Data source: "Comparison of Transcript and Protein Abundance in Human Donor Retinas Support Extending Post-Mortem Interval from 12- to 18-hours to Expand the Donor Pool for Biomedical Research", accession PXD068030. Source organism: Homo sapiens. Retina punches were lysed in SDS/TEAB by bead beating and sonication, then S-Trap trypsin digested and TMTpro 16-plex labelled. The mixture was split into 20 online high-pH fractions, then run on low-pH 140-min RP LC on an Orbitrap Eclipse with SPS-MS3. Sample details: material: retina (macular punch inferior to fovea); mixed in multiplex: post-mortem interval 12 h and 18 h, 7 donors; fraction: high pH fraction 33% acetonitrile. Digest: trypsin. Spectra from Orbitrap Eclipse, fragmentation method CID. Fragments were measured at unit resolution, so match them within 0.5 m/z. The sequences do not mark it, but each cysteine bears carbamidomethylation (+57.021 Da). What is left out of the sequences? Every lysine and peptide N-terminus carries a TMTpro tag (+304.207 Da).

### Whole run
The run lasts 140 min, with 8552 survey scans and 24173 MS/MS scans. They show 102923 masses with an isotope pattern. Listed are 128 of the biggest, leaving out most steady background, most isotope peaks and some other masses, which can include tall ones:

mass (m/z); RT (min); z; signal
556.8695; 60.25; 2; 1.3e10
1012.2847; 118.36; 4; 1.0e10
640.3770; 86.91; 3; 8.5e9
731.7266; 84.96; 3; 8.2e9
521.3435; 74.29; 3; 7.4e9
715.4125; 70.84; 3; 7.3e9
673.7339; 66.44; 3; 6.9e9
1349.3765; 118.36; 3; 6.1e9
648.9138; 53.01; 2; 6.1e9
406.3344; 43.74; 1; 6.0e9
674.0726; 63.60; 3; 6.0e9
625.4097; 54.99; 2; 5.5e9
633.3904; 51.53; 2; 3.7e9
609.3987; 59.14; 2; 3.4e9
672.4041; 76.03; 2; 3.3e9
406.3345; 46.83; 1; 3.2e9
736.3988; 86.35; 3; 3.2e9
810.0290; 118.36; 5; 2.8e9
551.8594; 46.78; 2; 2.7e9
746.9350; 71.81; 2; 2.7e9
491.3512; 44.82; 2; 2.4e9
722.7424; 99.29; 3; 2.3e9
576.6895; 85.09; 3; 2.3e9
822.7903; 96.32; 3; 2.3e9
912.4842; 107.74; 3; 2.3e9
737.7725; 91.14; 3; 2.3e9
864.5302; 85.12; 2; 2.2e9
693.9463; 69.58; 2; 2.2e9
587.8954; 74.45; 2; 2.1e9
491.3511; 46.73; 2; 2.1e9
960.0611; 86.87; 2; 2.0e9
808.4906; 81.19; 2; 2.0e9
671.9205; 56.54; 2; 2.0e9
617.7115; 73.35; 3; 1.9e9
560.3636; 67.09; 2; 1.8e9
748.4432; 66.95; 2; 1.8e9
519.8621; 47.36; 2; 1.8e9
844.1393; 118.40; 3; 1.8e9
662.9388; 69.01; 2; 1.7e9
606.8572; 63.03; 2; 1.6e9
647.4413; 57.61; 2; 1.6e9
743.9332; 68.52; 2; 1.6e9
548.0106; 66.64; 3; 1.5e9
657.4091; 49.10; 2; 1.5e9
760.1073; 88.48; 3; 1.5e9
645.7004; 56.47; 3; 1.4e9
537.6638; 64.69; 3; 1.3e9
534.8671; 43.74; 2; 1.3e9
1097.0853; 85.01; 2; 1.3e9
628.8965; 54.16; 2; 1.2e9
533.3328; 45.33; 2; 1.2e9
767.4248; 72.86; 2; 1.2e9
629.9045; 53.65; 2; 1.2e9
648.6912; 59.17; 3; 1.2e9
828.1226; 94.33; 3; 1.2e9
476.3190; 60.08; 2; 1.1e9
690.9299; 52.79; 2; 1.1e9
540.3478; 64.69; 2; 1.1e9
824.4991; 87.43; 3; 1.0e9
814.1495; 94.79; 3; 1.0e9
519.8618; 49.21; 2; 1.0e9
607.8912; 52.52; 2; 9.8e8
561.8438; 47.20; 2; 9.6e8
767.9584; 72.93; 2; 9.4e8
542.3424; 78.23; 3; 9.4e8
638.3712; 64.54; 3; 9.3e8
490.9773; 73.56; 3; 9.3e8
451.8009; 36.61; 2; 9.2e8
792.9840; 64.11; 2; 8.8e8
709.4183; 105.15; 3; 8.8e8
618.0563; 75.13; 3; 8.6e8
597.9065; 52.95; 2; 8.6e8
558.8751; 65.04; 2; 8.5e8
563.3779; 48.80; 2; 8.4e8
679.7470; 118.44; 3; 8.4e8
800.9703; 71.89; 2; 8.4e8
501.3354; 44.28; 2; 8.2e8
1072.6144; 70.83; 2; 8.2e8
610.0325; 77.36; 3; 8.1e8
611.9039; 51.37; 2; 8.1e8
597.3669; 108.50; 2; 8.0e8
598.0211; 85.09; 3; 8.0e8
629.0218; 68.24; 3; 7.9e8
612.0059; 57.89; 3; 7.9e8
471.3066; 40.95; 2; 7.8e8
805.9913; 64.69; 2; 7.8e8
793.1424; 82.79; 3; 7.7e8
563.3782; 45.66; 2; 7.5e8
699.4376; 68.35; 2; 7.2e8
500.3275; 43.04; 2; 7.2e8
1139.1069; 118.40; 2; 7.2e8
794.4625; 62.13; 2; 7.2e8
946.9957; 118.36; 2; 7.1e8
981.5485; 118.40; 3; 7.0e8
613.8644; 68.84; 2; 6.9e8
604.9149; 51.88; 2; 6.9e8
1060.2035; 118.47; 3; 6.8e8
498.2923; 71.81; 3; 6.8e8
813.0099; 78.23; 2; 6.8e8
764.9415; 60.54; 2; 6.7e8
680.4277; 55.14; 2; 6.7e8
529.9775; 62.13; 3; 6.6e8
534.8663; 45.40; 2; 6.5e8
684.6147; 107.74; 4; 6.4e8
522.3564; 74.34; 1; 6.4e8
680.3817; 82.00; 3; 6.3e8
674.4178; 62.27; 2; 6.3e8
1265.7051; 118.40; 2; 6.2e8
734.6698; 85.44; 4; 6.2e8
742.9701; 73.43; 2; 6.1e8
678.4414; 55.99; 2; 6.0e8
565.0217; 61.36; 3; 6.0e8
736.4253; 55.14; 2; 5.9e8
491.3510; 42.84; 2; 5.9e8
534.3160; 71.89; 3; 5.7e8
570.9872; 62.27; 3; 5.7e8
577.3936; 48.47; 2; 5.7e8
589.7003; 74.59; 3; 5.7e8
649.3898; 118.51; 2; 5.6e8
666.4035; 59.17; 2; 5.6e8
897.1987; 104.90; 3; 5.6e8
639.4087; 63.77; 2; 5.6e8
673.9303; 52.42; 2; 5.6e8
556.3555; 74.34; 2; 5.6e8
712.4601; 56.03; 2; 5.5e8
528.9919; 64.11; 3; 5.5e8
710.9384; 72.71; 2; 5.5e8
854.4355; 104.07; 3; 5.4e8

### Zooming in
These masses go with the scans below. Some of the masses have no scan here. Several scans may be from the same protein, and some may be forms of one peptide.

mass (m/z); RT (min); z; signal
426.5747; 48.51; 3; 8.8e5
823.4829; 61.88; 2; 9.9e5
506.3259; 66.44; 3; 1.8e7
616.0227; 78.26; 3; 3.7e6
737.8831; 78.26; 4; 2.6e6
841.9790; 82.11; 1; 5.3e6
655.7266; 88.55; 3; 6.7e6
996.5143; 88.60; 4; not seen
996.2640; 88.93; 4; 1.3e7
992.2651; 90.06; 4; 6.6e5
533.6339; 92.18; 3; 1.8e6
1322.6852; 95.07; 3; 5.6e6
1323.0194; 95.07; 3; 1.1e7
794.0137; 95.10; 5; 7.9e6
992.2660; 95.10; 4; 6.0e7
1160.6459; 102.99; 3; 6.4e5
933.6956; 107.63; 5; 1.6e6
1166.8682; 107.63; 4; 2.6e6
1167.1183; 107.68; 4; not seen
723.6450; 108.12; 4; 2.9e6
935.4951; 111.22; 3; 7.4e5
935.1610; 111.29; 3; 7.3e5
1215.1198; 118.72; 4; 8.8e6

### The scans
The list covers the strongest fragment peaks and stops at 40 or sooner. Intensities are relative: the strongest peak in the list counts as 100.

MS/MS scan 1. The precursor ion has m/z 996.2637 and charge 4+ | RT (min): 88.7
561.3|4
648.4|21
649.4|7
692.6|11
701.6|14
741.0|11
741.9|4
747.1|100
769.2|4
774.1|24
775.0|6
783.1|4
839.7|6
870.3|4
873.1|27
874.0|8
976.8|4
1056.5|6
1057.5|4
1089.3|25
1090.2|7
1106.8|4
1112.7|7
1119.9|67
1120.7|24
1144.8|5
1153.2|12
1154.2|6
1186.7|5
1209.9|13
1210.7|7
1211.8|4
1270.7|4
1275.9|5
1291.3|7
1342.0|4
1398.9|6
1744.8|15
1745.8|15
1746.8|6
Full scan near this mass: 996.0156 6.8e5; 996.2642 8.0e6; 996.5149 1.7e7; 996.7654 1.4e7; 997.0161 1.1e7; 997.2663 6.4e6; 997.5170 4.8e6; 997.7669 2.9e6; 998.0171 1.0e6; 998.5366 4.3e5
First choice: MVIPGGIDVNTYLQKPSQGM(ox)TAADDFFQGTR (0.90)
Source protein: Dihydropyrimidinase-related protein 1 (CRMP1, Q14194)
Peak identities: {"y7": 870.3, "y9": 1056.5, "y16": 1744.8, "y16(2+)": 873.1, "y17(2+)": 1089.3, "y18(2+)": 1153.2, "y18(3+)": 769.2, "y19(2+)": 1209.9, "y20(2+)": 1291.3, "y21(2+)": 1342.0, "y22(2+)": 1398.9, "b3": 648.4, "b9": 1186.7, "b11(2+)": 701.6, "b15(2+)": 1119.9, "b15(3+)": 747.1, "b18(2+)": 1275.9, "b3 iso1": 649.4, "y9 iso1": 1057.5, "y16 iso1": 1745.8}

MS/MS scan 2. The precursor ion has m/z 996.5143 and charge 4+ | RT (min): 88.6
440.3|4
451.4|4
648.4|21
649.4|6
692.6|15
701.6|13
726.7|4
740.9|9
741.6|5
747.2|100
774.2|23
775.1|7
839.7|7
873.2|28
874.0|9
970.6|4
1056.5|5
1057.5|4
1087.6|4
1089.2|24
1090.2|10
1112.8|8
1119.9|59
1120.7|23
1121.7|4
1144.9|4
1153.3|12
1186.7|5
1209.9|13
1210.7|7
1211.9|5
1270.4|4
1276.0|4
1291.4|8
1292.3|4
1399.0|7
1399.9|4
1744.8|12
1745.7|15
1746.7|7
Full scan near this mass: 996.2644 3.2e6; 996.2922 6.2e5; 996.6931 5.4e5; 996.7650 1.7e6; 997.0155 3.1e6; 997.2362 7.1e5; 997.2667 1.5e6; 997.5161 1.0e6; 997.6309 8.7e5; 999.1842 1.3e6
First choice: MVIPGGIDVNTYLQKPSQGM(ox)TAADDFFQGTR at M+1 (0.85)
Source protein: Dihydropyrimidinase-related protein 1 (CRMP1, Q14194)
Peak identities: {"y9": 1056.5, "y16": 1744.8, "y16(2+)": 873.2, "y17(2+)": 1089.2, "y17(3+)": 726.7, "y18(2+)": 1153.3, "y19(2+)": 1209.9, "y20(2+)": 1291.4, "y22(2+)": 1399.0, "b3": 648.4, "b8": 1087.6, "b9": 1186.7, "b11(2+)": 701.6, "b15(2+)": 1119.9, "b15(3+)": 747.2, "b18(2+)": 1276.0, "b3 iso1": 649.4, "y9 iso1": 1057.5, "y16 iso1": 1745.7}

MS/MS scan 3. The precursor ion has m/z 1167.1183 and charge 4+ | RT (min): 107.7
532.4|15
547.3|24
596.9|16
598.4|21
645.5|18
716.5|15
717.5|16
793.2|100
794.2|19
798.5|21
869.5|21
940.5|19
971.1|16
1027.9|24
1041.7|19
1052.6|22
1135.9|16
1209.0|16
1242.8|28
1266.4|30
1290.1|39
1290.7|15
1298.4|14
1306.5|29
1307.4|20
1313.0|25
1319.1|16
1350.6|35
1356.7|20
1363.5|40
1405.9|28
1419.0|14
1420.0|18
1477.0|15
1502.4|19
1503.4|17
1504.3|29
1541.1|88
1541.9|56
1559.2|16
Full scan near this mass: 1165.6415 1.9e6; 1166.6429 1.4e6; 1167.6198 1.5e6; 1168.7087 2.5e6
First choice: SGSAADTQAVADAVTYQLGFHSIELNEPPLVHTAASLFK at M+1 (0.80)
Source protein: Proteasome subunit beta type-6 (PSMB6, P28072), if the peptide is right
Peak identities: {"y2": 598.4, "y4": 798.5, "y5": 869.5, "y6": 940.5, "y7": 1041.7, "y18(2+)": 1135.9, "y21(2+)": 1306.5, "y25(2+)": 1559.2, "b9(2+)": 547.3, "b10(2+)": 596.9, "b23(2+)": 1298.4, "b27(2+)": 1541.1, "b34(3+)": 1266.4, "b35(3+)": 1290.1, "y12(2+) or b6": 793.2, "y15(2+) or b17(2+)": 971.1, "a12 or b37-H2O(3+)": 1350.6}

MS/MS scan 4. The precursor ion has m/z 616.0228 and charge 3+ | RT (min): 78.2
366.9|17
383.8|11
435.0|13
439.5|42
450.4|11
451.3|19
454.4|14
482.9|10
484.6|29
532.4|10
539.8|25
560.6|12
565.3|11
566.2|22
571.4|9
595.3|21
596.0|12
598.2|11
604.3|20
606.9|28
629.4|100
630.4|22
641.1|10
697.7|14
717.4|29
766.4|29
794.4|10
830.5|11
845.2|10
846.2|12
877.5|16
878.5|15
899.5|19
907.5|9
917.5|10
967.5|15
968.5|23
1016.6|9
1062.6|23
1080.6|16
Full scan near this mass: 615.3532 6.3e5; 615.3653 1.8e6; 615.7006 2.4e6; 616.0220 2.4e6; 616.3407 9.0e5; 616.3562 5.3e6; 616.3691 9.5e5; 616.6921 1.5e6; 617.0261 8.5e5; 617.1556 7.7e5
First choice: ADLILSYHPPIFR (0.99)
Source protein: NIF3-like protein 1 (NIF3L1, Q9GZT8)
Peak identities: {"y4": 532.4, "y5": 629.4, "y6": 766.4, "y6(2+)": 383.8, "y8": 1016.6, "y9(2+)": 565.3, "b3": 604.3, "b4": 717.4, "b5": 830.5, "b6": 917.5, "b7": 1080.6, "b6-H2O": 899.5, "b6-H2O(2+)": 450.4, "b7-H2O": 1062.6, "y5 iso1": 630.4}

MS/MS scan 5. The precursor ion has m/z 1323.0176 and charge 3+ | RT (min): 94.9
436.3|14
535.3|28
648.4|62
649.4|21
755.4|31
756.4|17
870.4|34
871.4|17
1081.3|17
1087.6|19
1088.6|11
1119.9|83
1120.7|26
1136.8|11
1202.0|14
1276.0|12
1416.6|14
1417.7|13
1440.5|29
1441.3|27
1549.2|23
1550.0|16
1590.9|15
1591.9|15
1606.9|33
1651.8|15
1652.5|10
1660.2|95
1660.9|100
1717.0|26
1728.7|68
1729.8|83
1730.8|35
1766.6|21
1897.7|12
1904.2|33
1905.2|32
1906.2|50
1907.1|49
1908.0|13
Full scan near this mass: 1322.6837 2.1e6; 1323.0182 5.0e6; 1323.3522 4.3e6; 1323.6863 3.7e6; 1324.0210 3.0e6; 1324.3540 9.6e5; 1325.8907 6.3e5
First choice: MVIPGGIDVN(deam)TYLQKPSQGMTAADDFFQGTR (0.25); or MVIPGGIDVNTYLQKPSQ(deam)GMTAADDFFQGTR (0.20); or MVIPGGIDVNTYLQKPSQGMTAADDFFQGTR at M+1 (0.20); or MVIPGGIDVNTYLQ(deam)KPSQGMTAADDFFQGTR (0.15)
Source protein: Dihydropyrimidinase-related protein 1 (CRMP1, Q14194)
Peak identities, assuming the first: {"y6": 755.4, "y7": 870.4, "y13": 1416.6, "y16": 1728.7, "y17(2+)": 1081.3, "y19(2+)": 1202.0, "y23(2+)": 1440.5, "y28(2+)": 1660.2, "y29(2+)": 1717.0, "y30(2+)": 1766.6, "b1": 436.3, "b2": 535.3, "b3": 648.4, "b8": 1087.6, "b15(2+)": 1119.9, "b18(2+)": 1276.0, "b24(2+)": 1549.2, "b25(2+)": 1606.9, "b3 iso1": 649.4, "y6 iso1": 756.4, "y7 iso1": 871.4, "b8 iso1": 1088.6, "y13 iso1": 1417.7, "y16 iso1": 1729.8}

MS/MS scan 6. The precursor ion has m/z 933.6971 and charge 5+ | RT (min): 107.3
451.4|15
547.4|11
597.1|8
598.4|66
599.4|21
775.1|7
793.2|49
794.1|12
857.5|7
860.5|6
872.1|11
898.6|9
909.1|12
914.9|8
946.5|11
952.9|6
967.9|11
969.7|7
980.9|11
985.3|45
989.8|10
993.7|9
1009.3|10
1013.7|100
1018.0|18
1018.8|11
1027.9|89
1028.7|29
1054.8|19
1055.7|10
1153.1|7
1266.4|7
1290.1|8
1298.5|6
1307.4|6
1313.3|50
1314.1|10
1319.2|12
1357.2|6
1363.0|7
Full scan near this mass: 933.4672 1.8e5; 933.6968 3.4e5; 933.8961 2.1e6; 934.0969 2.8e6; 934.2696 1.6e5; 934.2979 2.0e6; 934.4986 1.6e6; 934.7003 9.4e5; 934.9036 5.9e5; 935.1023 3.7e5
First choice: SGSAADTQAVADAVTYQLGFHSIELNEPPLVHTAASLFK (0.90)
Source protein: Proteasome subunit beta type-6 (PSMB6, P28072)
Peak identities: {"y1": 451.4, "y2": 598.4, "y13(2+)": 857.5, "y14(2+)": 914.9, "y22(3+)": 909.1, "b9(2+)": 547.4, "b10(2+)": 597.1, "b14(2+)": 775.1, "b23(2+)": 1298.5, "b6 or y12(2+)": 793.2, "y2 iso1": 599.4}

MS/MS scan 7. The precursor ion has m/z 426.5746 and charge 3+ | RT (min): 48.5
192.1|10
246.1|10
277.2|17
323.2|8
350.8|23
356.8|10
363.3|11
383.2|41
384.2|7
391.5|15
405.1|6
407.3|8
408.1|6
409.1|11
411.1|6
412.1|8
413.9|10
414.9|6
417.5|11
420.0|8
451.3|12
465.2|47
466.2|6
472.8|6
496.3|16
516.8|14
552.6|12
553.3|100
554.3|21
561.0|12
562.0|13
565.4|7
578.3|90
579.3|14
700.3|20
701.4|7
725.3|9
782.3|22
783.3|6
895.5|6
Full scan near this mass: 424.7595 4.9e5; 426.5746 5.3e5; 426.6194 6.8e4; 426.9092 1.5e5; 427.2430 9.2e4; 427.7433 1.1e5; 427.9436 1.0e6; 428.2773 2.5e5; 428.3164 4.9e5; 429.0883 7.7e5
First choice: CLFGLHAR (0.99)
Source protein: PHD finger protein 1 (PHF1, O43189)
Peak identities: {"y2": 246.1, "y3": 383.2, "y3(2+)": 192.1, "y4": 496.3, "y5": 553.3, "y5(2+)": 277.2, "y6": 700.3, "y6(2+)": 350.8, "y7(2+)": 407.3, "b1": 465.2, "b2": 578.3, "b3": 725.3, "b3(2+)": 363.3, "b4": 782.3, "b5": 895.5, "b6(2+)": 516.8, "b7(2+)": 552.6, "y3 iso1": 384.2, "b1 iso1": 466.2, "y5 iso1": 554.3, "b2 iso1": 579.3, "y6 iso1": 701.4, "b4 iso1": 783.3}

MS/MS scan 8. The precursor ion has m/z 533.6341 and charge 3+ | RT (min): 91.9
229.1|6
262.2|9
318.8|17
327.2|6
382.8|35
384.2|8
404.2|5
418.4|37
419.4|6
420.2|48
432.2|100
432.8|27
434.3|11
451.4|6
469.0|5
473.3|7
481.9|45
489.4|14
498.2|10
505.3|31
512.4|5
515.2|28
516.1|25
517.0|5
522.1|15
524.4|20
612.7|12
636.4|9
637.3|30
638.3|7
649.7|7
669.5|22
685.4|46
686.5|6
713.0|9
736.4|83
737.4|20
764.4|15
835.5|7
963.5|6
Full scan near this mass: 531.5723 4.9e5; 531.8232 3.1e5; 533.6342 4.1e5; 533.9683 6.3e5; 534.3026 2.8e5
First choice: ALM(ox)QVVDFLSR (0.99)
Source protein: NIF3-like protein 1 (NIF3L1, Q9GZT8)
Peak identities: {"y2": 262.2, "y5": 637.3, "y6": 736.4, "y7": 835.5, "y7(2+)": 418.4, "y8": 963.5, "b2": 489.4, "b3": 636.4, "b4": 764.4, "b4(2+)": 382.8, "b5(2+)": 432.2, "b6(2+)": 481.9, "b9(2+)": 669.5, "b10(2+)": 713.0, "y4-NH3": 505.3, "b8(2+) or y10(2+)": 612.7, "y5 iso1": 638.3, "y6 iso1": 737.4}

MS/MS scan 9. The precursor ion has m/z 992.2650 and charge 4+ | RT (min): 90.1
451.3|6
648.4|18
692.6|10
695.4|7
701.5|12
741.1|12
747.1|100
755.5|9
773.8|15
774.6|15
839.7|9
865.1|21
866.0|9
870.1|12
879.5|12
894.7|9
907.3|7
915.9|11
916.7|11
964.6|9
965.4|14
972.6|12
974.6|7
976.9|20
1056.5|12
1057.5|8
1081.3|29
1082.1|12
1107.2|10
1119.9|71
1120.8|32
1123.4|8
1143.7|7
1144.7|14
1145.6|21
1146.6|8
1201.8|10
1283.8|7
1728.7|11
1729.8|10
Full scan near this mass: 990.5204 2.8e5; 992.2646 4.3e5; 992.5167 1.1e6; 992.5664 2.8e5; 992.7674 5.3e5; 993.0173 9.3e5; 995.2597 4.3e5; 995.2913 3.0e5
Relative to scan 1, the neutral mass is about 15.99 Da lighter. Recurring here: that scan's b3, b11(2+), b15(2+) and y9. Moved by the same mass, divided by the ion's charge: scan 1's y16 to 1728.7, y16(2+) to 865.1, y17(2+) to 1081.3, y19(2+) to 1201.8.
First choice: MVIPGGIDVNTYLQKPSQGMTAADDFFQGTR (0.90)
Source protein: Dihydropyrimidinase-related protein 1 (CRMP1, Q14194)
Peak identities: {"y6": 755.5, "y9": 1056.5, "y16": 1728.7, "y16(2+)": 865.1, "y17(2+)": 1081.3, "y19(2+)": 1201.8, "y28(3+)": 1107.2, "b3": 648.4, "b7": 972.6, "b11(2+)": 701.5, "b13(2+)": 839.7, "b15(2+)": 1119.9, "y9 iso1": 1057.5, "y16 iso1": 1729.8}

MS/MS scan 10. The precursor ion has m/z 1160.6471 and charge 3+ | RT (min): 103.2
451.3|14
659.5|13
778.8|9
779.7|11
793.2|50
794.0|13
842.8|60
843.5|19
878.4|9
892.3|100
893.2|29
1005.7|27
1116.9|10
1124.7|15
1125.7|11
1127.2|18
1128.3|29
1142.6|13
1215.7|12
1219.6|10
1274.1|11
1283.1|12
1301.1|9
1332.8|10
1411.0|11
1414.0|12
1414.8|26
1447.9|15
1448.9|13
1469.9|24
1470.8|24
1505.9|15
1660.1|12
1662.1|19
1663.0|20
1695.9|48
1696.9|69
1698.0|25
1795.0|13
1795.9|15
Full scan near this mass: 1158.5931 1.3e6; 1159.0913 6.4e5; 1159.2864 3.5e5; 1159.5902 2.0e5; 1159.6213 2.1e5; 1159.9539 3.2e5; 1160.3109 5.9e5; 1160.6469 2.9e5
First choice: AALVGGTTMIIDHVVPEPGSSLLTSFEK at M+2 (0.90)
Source protein: Dihydropyrimidinase-related protein 1 (CRMP1, Q14194)
Peak identities: {"y1": 451.3, "y11": 1469.9, "y13": 1695.9, "y14": 1795.0, "b4": 659.5, "b10": 1219.6, "b12": 1447.9, "b13(2+)": 793.2, "b14(2+)": 842.8, "b15(2+)": 892.3, "y7-NH3": 1124.7, "b20-H2O(2+)": 1116.9, "b11 or b24(2+)": 1332.8, "b12 iso1": 1448.9, "y11 iso1": 1470.8, "y14 iso1": 1795.9}

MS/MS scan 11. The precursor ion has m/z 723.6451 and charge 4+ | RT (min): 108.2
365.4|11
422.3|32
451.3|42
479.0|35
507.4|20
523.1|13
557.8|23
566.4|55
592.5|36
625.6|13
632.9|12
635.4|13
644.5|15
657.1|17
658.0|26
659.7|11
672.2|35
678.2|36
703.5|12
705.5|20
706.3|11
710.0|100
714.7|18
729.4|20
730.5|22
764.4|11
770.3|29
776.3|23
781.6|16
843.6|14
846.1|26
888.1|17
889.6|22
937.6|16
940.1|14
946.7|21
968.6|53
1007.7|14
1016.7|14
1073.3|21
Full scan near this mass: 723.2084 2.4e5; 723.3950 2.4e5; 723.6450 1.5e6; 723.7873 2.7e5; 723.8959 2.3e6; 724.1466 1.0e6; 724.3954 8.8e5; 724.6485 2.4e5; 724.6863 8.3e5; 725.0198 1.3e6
First choice: LLAQLLGTSEEDSMVGTLYDK (0.99)
Source protein: MYG1 exonuclease (MYG1, Q9HB07)
Peak identities: {"y1": 451.3, "y2": 566.4, "y3": 729.4, "y3(2+)": 365.4, "y11(2+)": 781.6, "y12(2+)": 846.1, "y13(2+)": 889.6, "y14(2+)": 940.1, "y15(2+)": 968.6, "b5": 843.6, "b6(2+)": 479.0, "b15(2+)": 946.7, "b10-H2O(2+)": 657.1, "b14-H2O(2+)": 888.1, "b15-H2O(2+)": 937.6, "b4 or b11(2+)": 730.5}

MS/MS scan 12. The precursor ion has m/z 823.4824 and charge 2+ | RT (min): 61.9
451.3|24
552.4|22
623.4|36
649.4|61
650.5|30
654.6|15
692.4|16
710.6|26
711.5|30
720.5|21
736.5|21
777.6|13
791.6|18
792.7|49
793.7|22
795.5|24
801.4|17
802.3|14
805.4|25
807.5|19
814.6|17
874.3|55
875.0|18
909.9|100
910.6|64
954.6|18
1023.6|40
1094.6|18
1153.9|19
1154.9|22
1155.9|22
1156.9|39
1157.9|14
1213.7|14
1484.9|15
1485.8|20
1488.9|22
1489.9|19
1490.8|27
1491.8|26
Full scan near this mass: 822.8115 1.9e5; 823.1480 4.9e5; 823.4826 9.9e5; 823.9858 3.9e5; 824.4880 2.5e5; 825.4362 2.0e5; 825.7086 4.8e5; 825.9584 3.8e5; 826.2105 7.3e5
First choice: QCVFAIATK (0.99)
Source protein: PHD finger protein 1 (PHF1, O43189)
Peak identities: {"y1": 451.3, "y2": 552.4, "y3": 623.4, "y4": 736.5, "y5": 807.5, "y6": 954.6, "y8": 1213.7, "b3": 692.4, "b5": 910.6, "b6": 1023.6, "b7": 1094.6, "prec-H2O(2+)": 814.6}

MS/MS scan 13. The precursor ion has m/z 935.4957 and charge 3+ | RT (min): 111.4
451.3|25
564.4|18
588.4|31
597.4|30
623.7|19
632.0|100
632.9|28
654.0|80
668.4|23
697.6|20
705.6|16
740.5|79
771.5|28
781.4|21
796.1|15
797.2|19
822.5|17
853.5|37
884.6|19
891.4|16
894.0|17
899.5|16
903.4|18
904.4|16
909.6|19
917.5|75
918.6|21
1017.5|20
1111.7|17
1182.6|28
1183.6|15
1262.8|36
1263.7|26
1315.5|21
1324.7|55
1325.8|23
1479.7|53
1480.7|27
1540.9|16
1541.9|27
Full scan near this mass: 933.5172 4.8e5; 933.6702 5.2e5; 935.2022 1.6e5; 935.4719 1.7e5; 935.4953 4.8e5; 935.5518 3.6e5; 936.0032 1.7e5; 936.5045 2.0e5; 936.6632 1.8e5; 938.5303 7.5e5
First choice: TYVLQNSTLPSIWDM(ox)GLELFR at M+1 (0.90)
Source protein: Cullin-4A (CUL4A, Q13619)
Peak identities: {"y4": 564.4, "y9": 1182.6, "y12": 1479.7, "y12(2+)": 740.5, "y13(2+)": 797.2, "b3": 668.4, "b4": 781.4, "b5": 909.6, "b9": 1324.7, "b20(2+)": 1315.5, "b17-H2O(2+)": 1111.7, "y15(2+) or b5-H2O": 891.4, "y9 iso1": 1183.6, "b9 iso1": 1325.8, "y12 iso1": 1480.7}

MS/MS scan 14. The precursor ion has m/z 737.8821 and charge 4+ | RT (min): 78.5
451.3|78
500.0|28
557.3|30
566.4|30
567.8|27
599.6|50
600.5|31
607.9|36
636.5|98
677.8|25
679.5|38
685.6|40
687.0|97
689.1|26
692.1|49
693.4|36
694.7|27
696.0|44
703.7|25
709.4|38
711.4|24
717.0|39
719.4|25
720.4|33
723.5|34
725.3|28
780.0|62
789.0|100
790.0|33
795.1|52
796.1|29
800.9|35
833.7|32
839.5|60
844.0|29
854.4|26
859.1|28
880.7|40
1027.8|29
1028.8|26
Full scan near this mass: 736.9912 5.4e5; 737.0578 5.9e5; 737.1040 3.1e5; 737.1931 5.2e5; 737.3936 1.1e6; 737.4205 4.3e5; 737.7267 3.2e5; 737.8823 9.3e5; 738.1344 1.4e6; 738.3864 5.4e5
First choice: EMQYFMQQWTGTN(deam)KDK (0.98)
Source protein: Microtubule-associated protein 1B (MAP1B, P46821)
Peak identities: {"y1": 451.3, "y2": 566.4, "y3(2+)": 500.0, "y9(2+)": 844.0, "b3": 693.4, "b6(2+)": 567.8, "b8(2+)": 696.0, "b9(2+)": 789.0, "b10(2+)": 839.5, "b11-H2O(2+)": 859.1, "b8-H2O(2+) or y7(2+)": 687.0, "y8(2+) or b9-H2O(2+)": 780.0}

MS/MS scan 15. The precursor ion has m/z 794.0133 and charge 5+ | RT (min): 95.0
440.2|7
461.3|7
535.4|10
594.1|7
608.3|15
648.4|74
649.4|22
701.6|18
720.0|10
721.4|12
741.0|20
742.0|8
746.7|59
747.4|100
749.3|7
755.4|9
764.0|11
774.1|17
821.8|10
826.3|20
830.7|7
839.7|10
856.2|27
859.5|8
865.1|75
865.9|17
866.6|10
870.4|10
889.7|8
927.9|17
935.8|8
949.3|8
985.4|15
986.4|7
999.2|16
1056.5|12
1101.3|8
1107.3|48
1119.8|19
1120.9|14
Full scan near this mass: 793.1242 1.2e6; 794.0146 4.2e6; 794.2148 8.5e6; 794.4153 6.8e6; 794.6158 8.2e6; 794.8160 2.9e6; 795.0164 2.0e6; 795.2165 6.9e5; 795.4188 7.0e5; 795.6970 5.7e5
The same neutral mass as scan 9, in a different charge state, but 5 min later. Recurring here: that scan's b3, b15(2+), y6, y9, y16(2+) and y28(3+).
First choice: MVIPGGIDVNTYLQKPSQGMTAADDFFQGTR (0.99)
Source protein: Dihydropyrimidinase-related protein 1 (CRMP1, Q14194)
Peak identities: {"y4": 461.3, "y5": 608.3, "y6": 755.4, "y7": 870.4, "y8": 985.4, "y9": 1056.5, "y16(2+)": 865.1, "y17(3+)": 721.4, "y21(3+)": 889.7, "y24(3+)": 999.2, "y28(3+)": 1107.3, "b2": 535.4, "b3": 648.4, "b6": 859.5, "b9(2+)": 594.1, "b15(2+)": 1119.8, "y18(3+) or y14-H2O(2+)": 764.0, "b3 iso1": 649.4, "y8 iso1": 986.4}

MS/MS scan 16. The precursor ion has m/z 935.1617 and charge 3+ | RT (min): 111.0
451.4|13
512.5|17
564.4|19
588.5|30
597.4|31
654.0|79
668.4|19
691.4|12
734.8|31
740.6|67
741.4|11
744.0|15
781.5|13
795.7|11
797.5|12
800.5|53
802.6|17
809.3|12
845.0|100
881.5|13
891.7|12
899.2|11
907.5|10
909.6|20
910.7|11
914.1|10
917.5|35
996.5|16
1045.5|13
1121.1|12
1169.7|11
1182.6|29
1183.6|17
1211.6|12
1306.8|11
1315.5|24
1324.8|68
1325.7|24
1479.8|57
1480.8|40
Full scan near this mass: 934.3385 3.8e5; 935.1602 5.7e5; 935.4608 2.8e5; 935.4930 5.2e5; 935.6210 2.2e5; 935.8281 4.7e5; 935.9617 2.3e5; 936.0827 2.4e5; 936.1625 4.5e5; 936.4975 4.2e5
First choice: TYVLQNSTLPSIWDM(ox)GLELFR (0.99)
Source protein: Cullin-4A (CUL4A, Q13619)
Peak identities: {"y4": 564.4, "y7": 881.5, "y8": 996.5, "y9": 1182.6, "y12": 1479.8, "y12(2+)": 740.6, "b3": 668.4, "b4": 781.5, "b5": 909.6, "b6(2+)": 512.5, "b8": 1211.6, "b9": 1324.8, "b20(2+)": 1315.5, "b9-H2O": 1306.8, "b12-H2O(2+)": 802.6, "b5 iso1": 910.7, "y9 iso1": 1183.6, "b9 iso1": 1325.7, "y12 iso1": 1480.8}

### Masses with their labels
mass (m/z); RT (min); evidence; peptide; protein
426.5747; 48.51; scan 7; CLFGLHAR; PHF1
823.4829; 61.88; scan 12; QCVFAIATK; PHF1
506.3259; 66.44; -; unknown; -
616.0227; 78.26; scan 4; ADLILSYHPPIFR; NIF3L1
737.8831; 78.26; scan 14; EMQYFMQQWTGTN(deam)KDK; MAP1B
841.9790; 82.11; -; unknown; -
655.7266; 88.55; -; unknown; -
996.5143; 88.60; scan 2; MVIPGGIDVNTYLQKPSQGM(ox)TAADDFFQGTR at M+1; CRMP1
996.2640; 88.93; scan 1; MVIPGGIDVNTYLQKPSQGM(ox)TAADDFFQGTR; CRMP1
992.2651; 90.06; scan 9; MVIPGGIDVNTYLQKPSQGMTAADDFFQGTR; CRMP1
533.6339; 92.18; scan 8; ALM(ox)QVVDFLSR; NIF3L1
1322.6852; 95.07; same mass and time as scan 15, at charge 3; MVIPGGIDVNTYLQKPSQGMTAADDFFQGTR; CRMP1
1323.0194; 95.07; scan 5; MVIPGGIDVN(deam)TYLQKPSQGMTAADDFFQGTR (modification uncertain); CRMP1
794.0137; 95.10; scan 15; MVIPGGIDVNTYLQKPSQGMTAADDFFQGTR; CRMP1
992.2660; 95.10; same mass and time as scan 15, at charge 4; MVIPGGIDVNTYLQKPSQGMTAADDFFQGTR; CRMP1
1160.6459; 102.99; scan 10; AALVGGTTMIIDHVVPEPGSSLLTSFEK at M+2; CRMP1
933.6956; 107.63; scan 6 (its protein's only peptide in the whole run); SGSAADTQAVADAVTYQLGFHSIELNEPPLVHTAASLFK; PSMB6 (rests on one peptide)
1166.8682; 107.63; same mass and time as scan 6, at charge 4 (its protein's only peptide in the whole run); SGSAADTQAVADAVTYQLGFHSIELNEPPLVHTAASLFK; PSMB6 (rests on one peptide)
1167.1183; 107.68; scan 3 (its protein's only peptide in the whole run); SGSAADTQAVADAVTYQLGFHSIELNEPPLVHTAASLFK at M+1 (uncertain); PSMB6, if the peptide is right (rests on one peptide)
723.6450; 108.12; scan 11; LLAQLLGTSEEDSMVGTLYDK; MYG1
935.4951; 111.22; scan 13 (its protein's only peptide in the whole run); TYVLQNSTLPSIWDM(ox)GLELFR at M+1; CUL4A (rests on one peptide)
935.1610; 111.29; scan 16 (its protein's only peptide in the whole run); TYVLQNSTLPSIWDM(ox)GLELFR; CUL4A (rests on one peptide)
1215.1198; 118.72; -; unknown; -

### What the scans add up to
- Scans 1, 2, 5, 9, 10 and 15: 2 peptides of Dihydropyrimidinase-related protein 1 (CRMP1, Q14194). These scans cover residues 64-122 of its 572 residues.
- Scans 4 and 8: 2 peptides of NIF3-like protein 1 (NIF3L1, Q9GZT8). These scans cover residues 86-98 and 217-227 of its 377 residues.
- Scans 7 and 12: 2 peptides of PHD finger protein 1 (PHF1, O43189). These scans cover residues 138-146 and 327-334 of its 567 residues.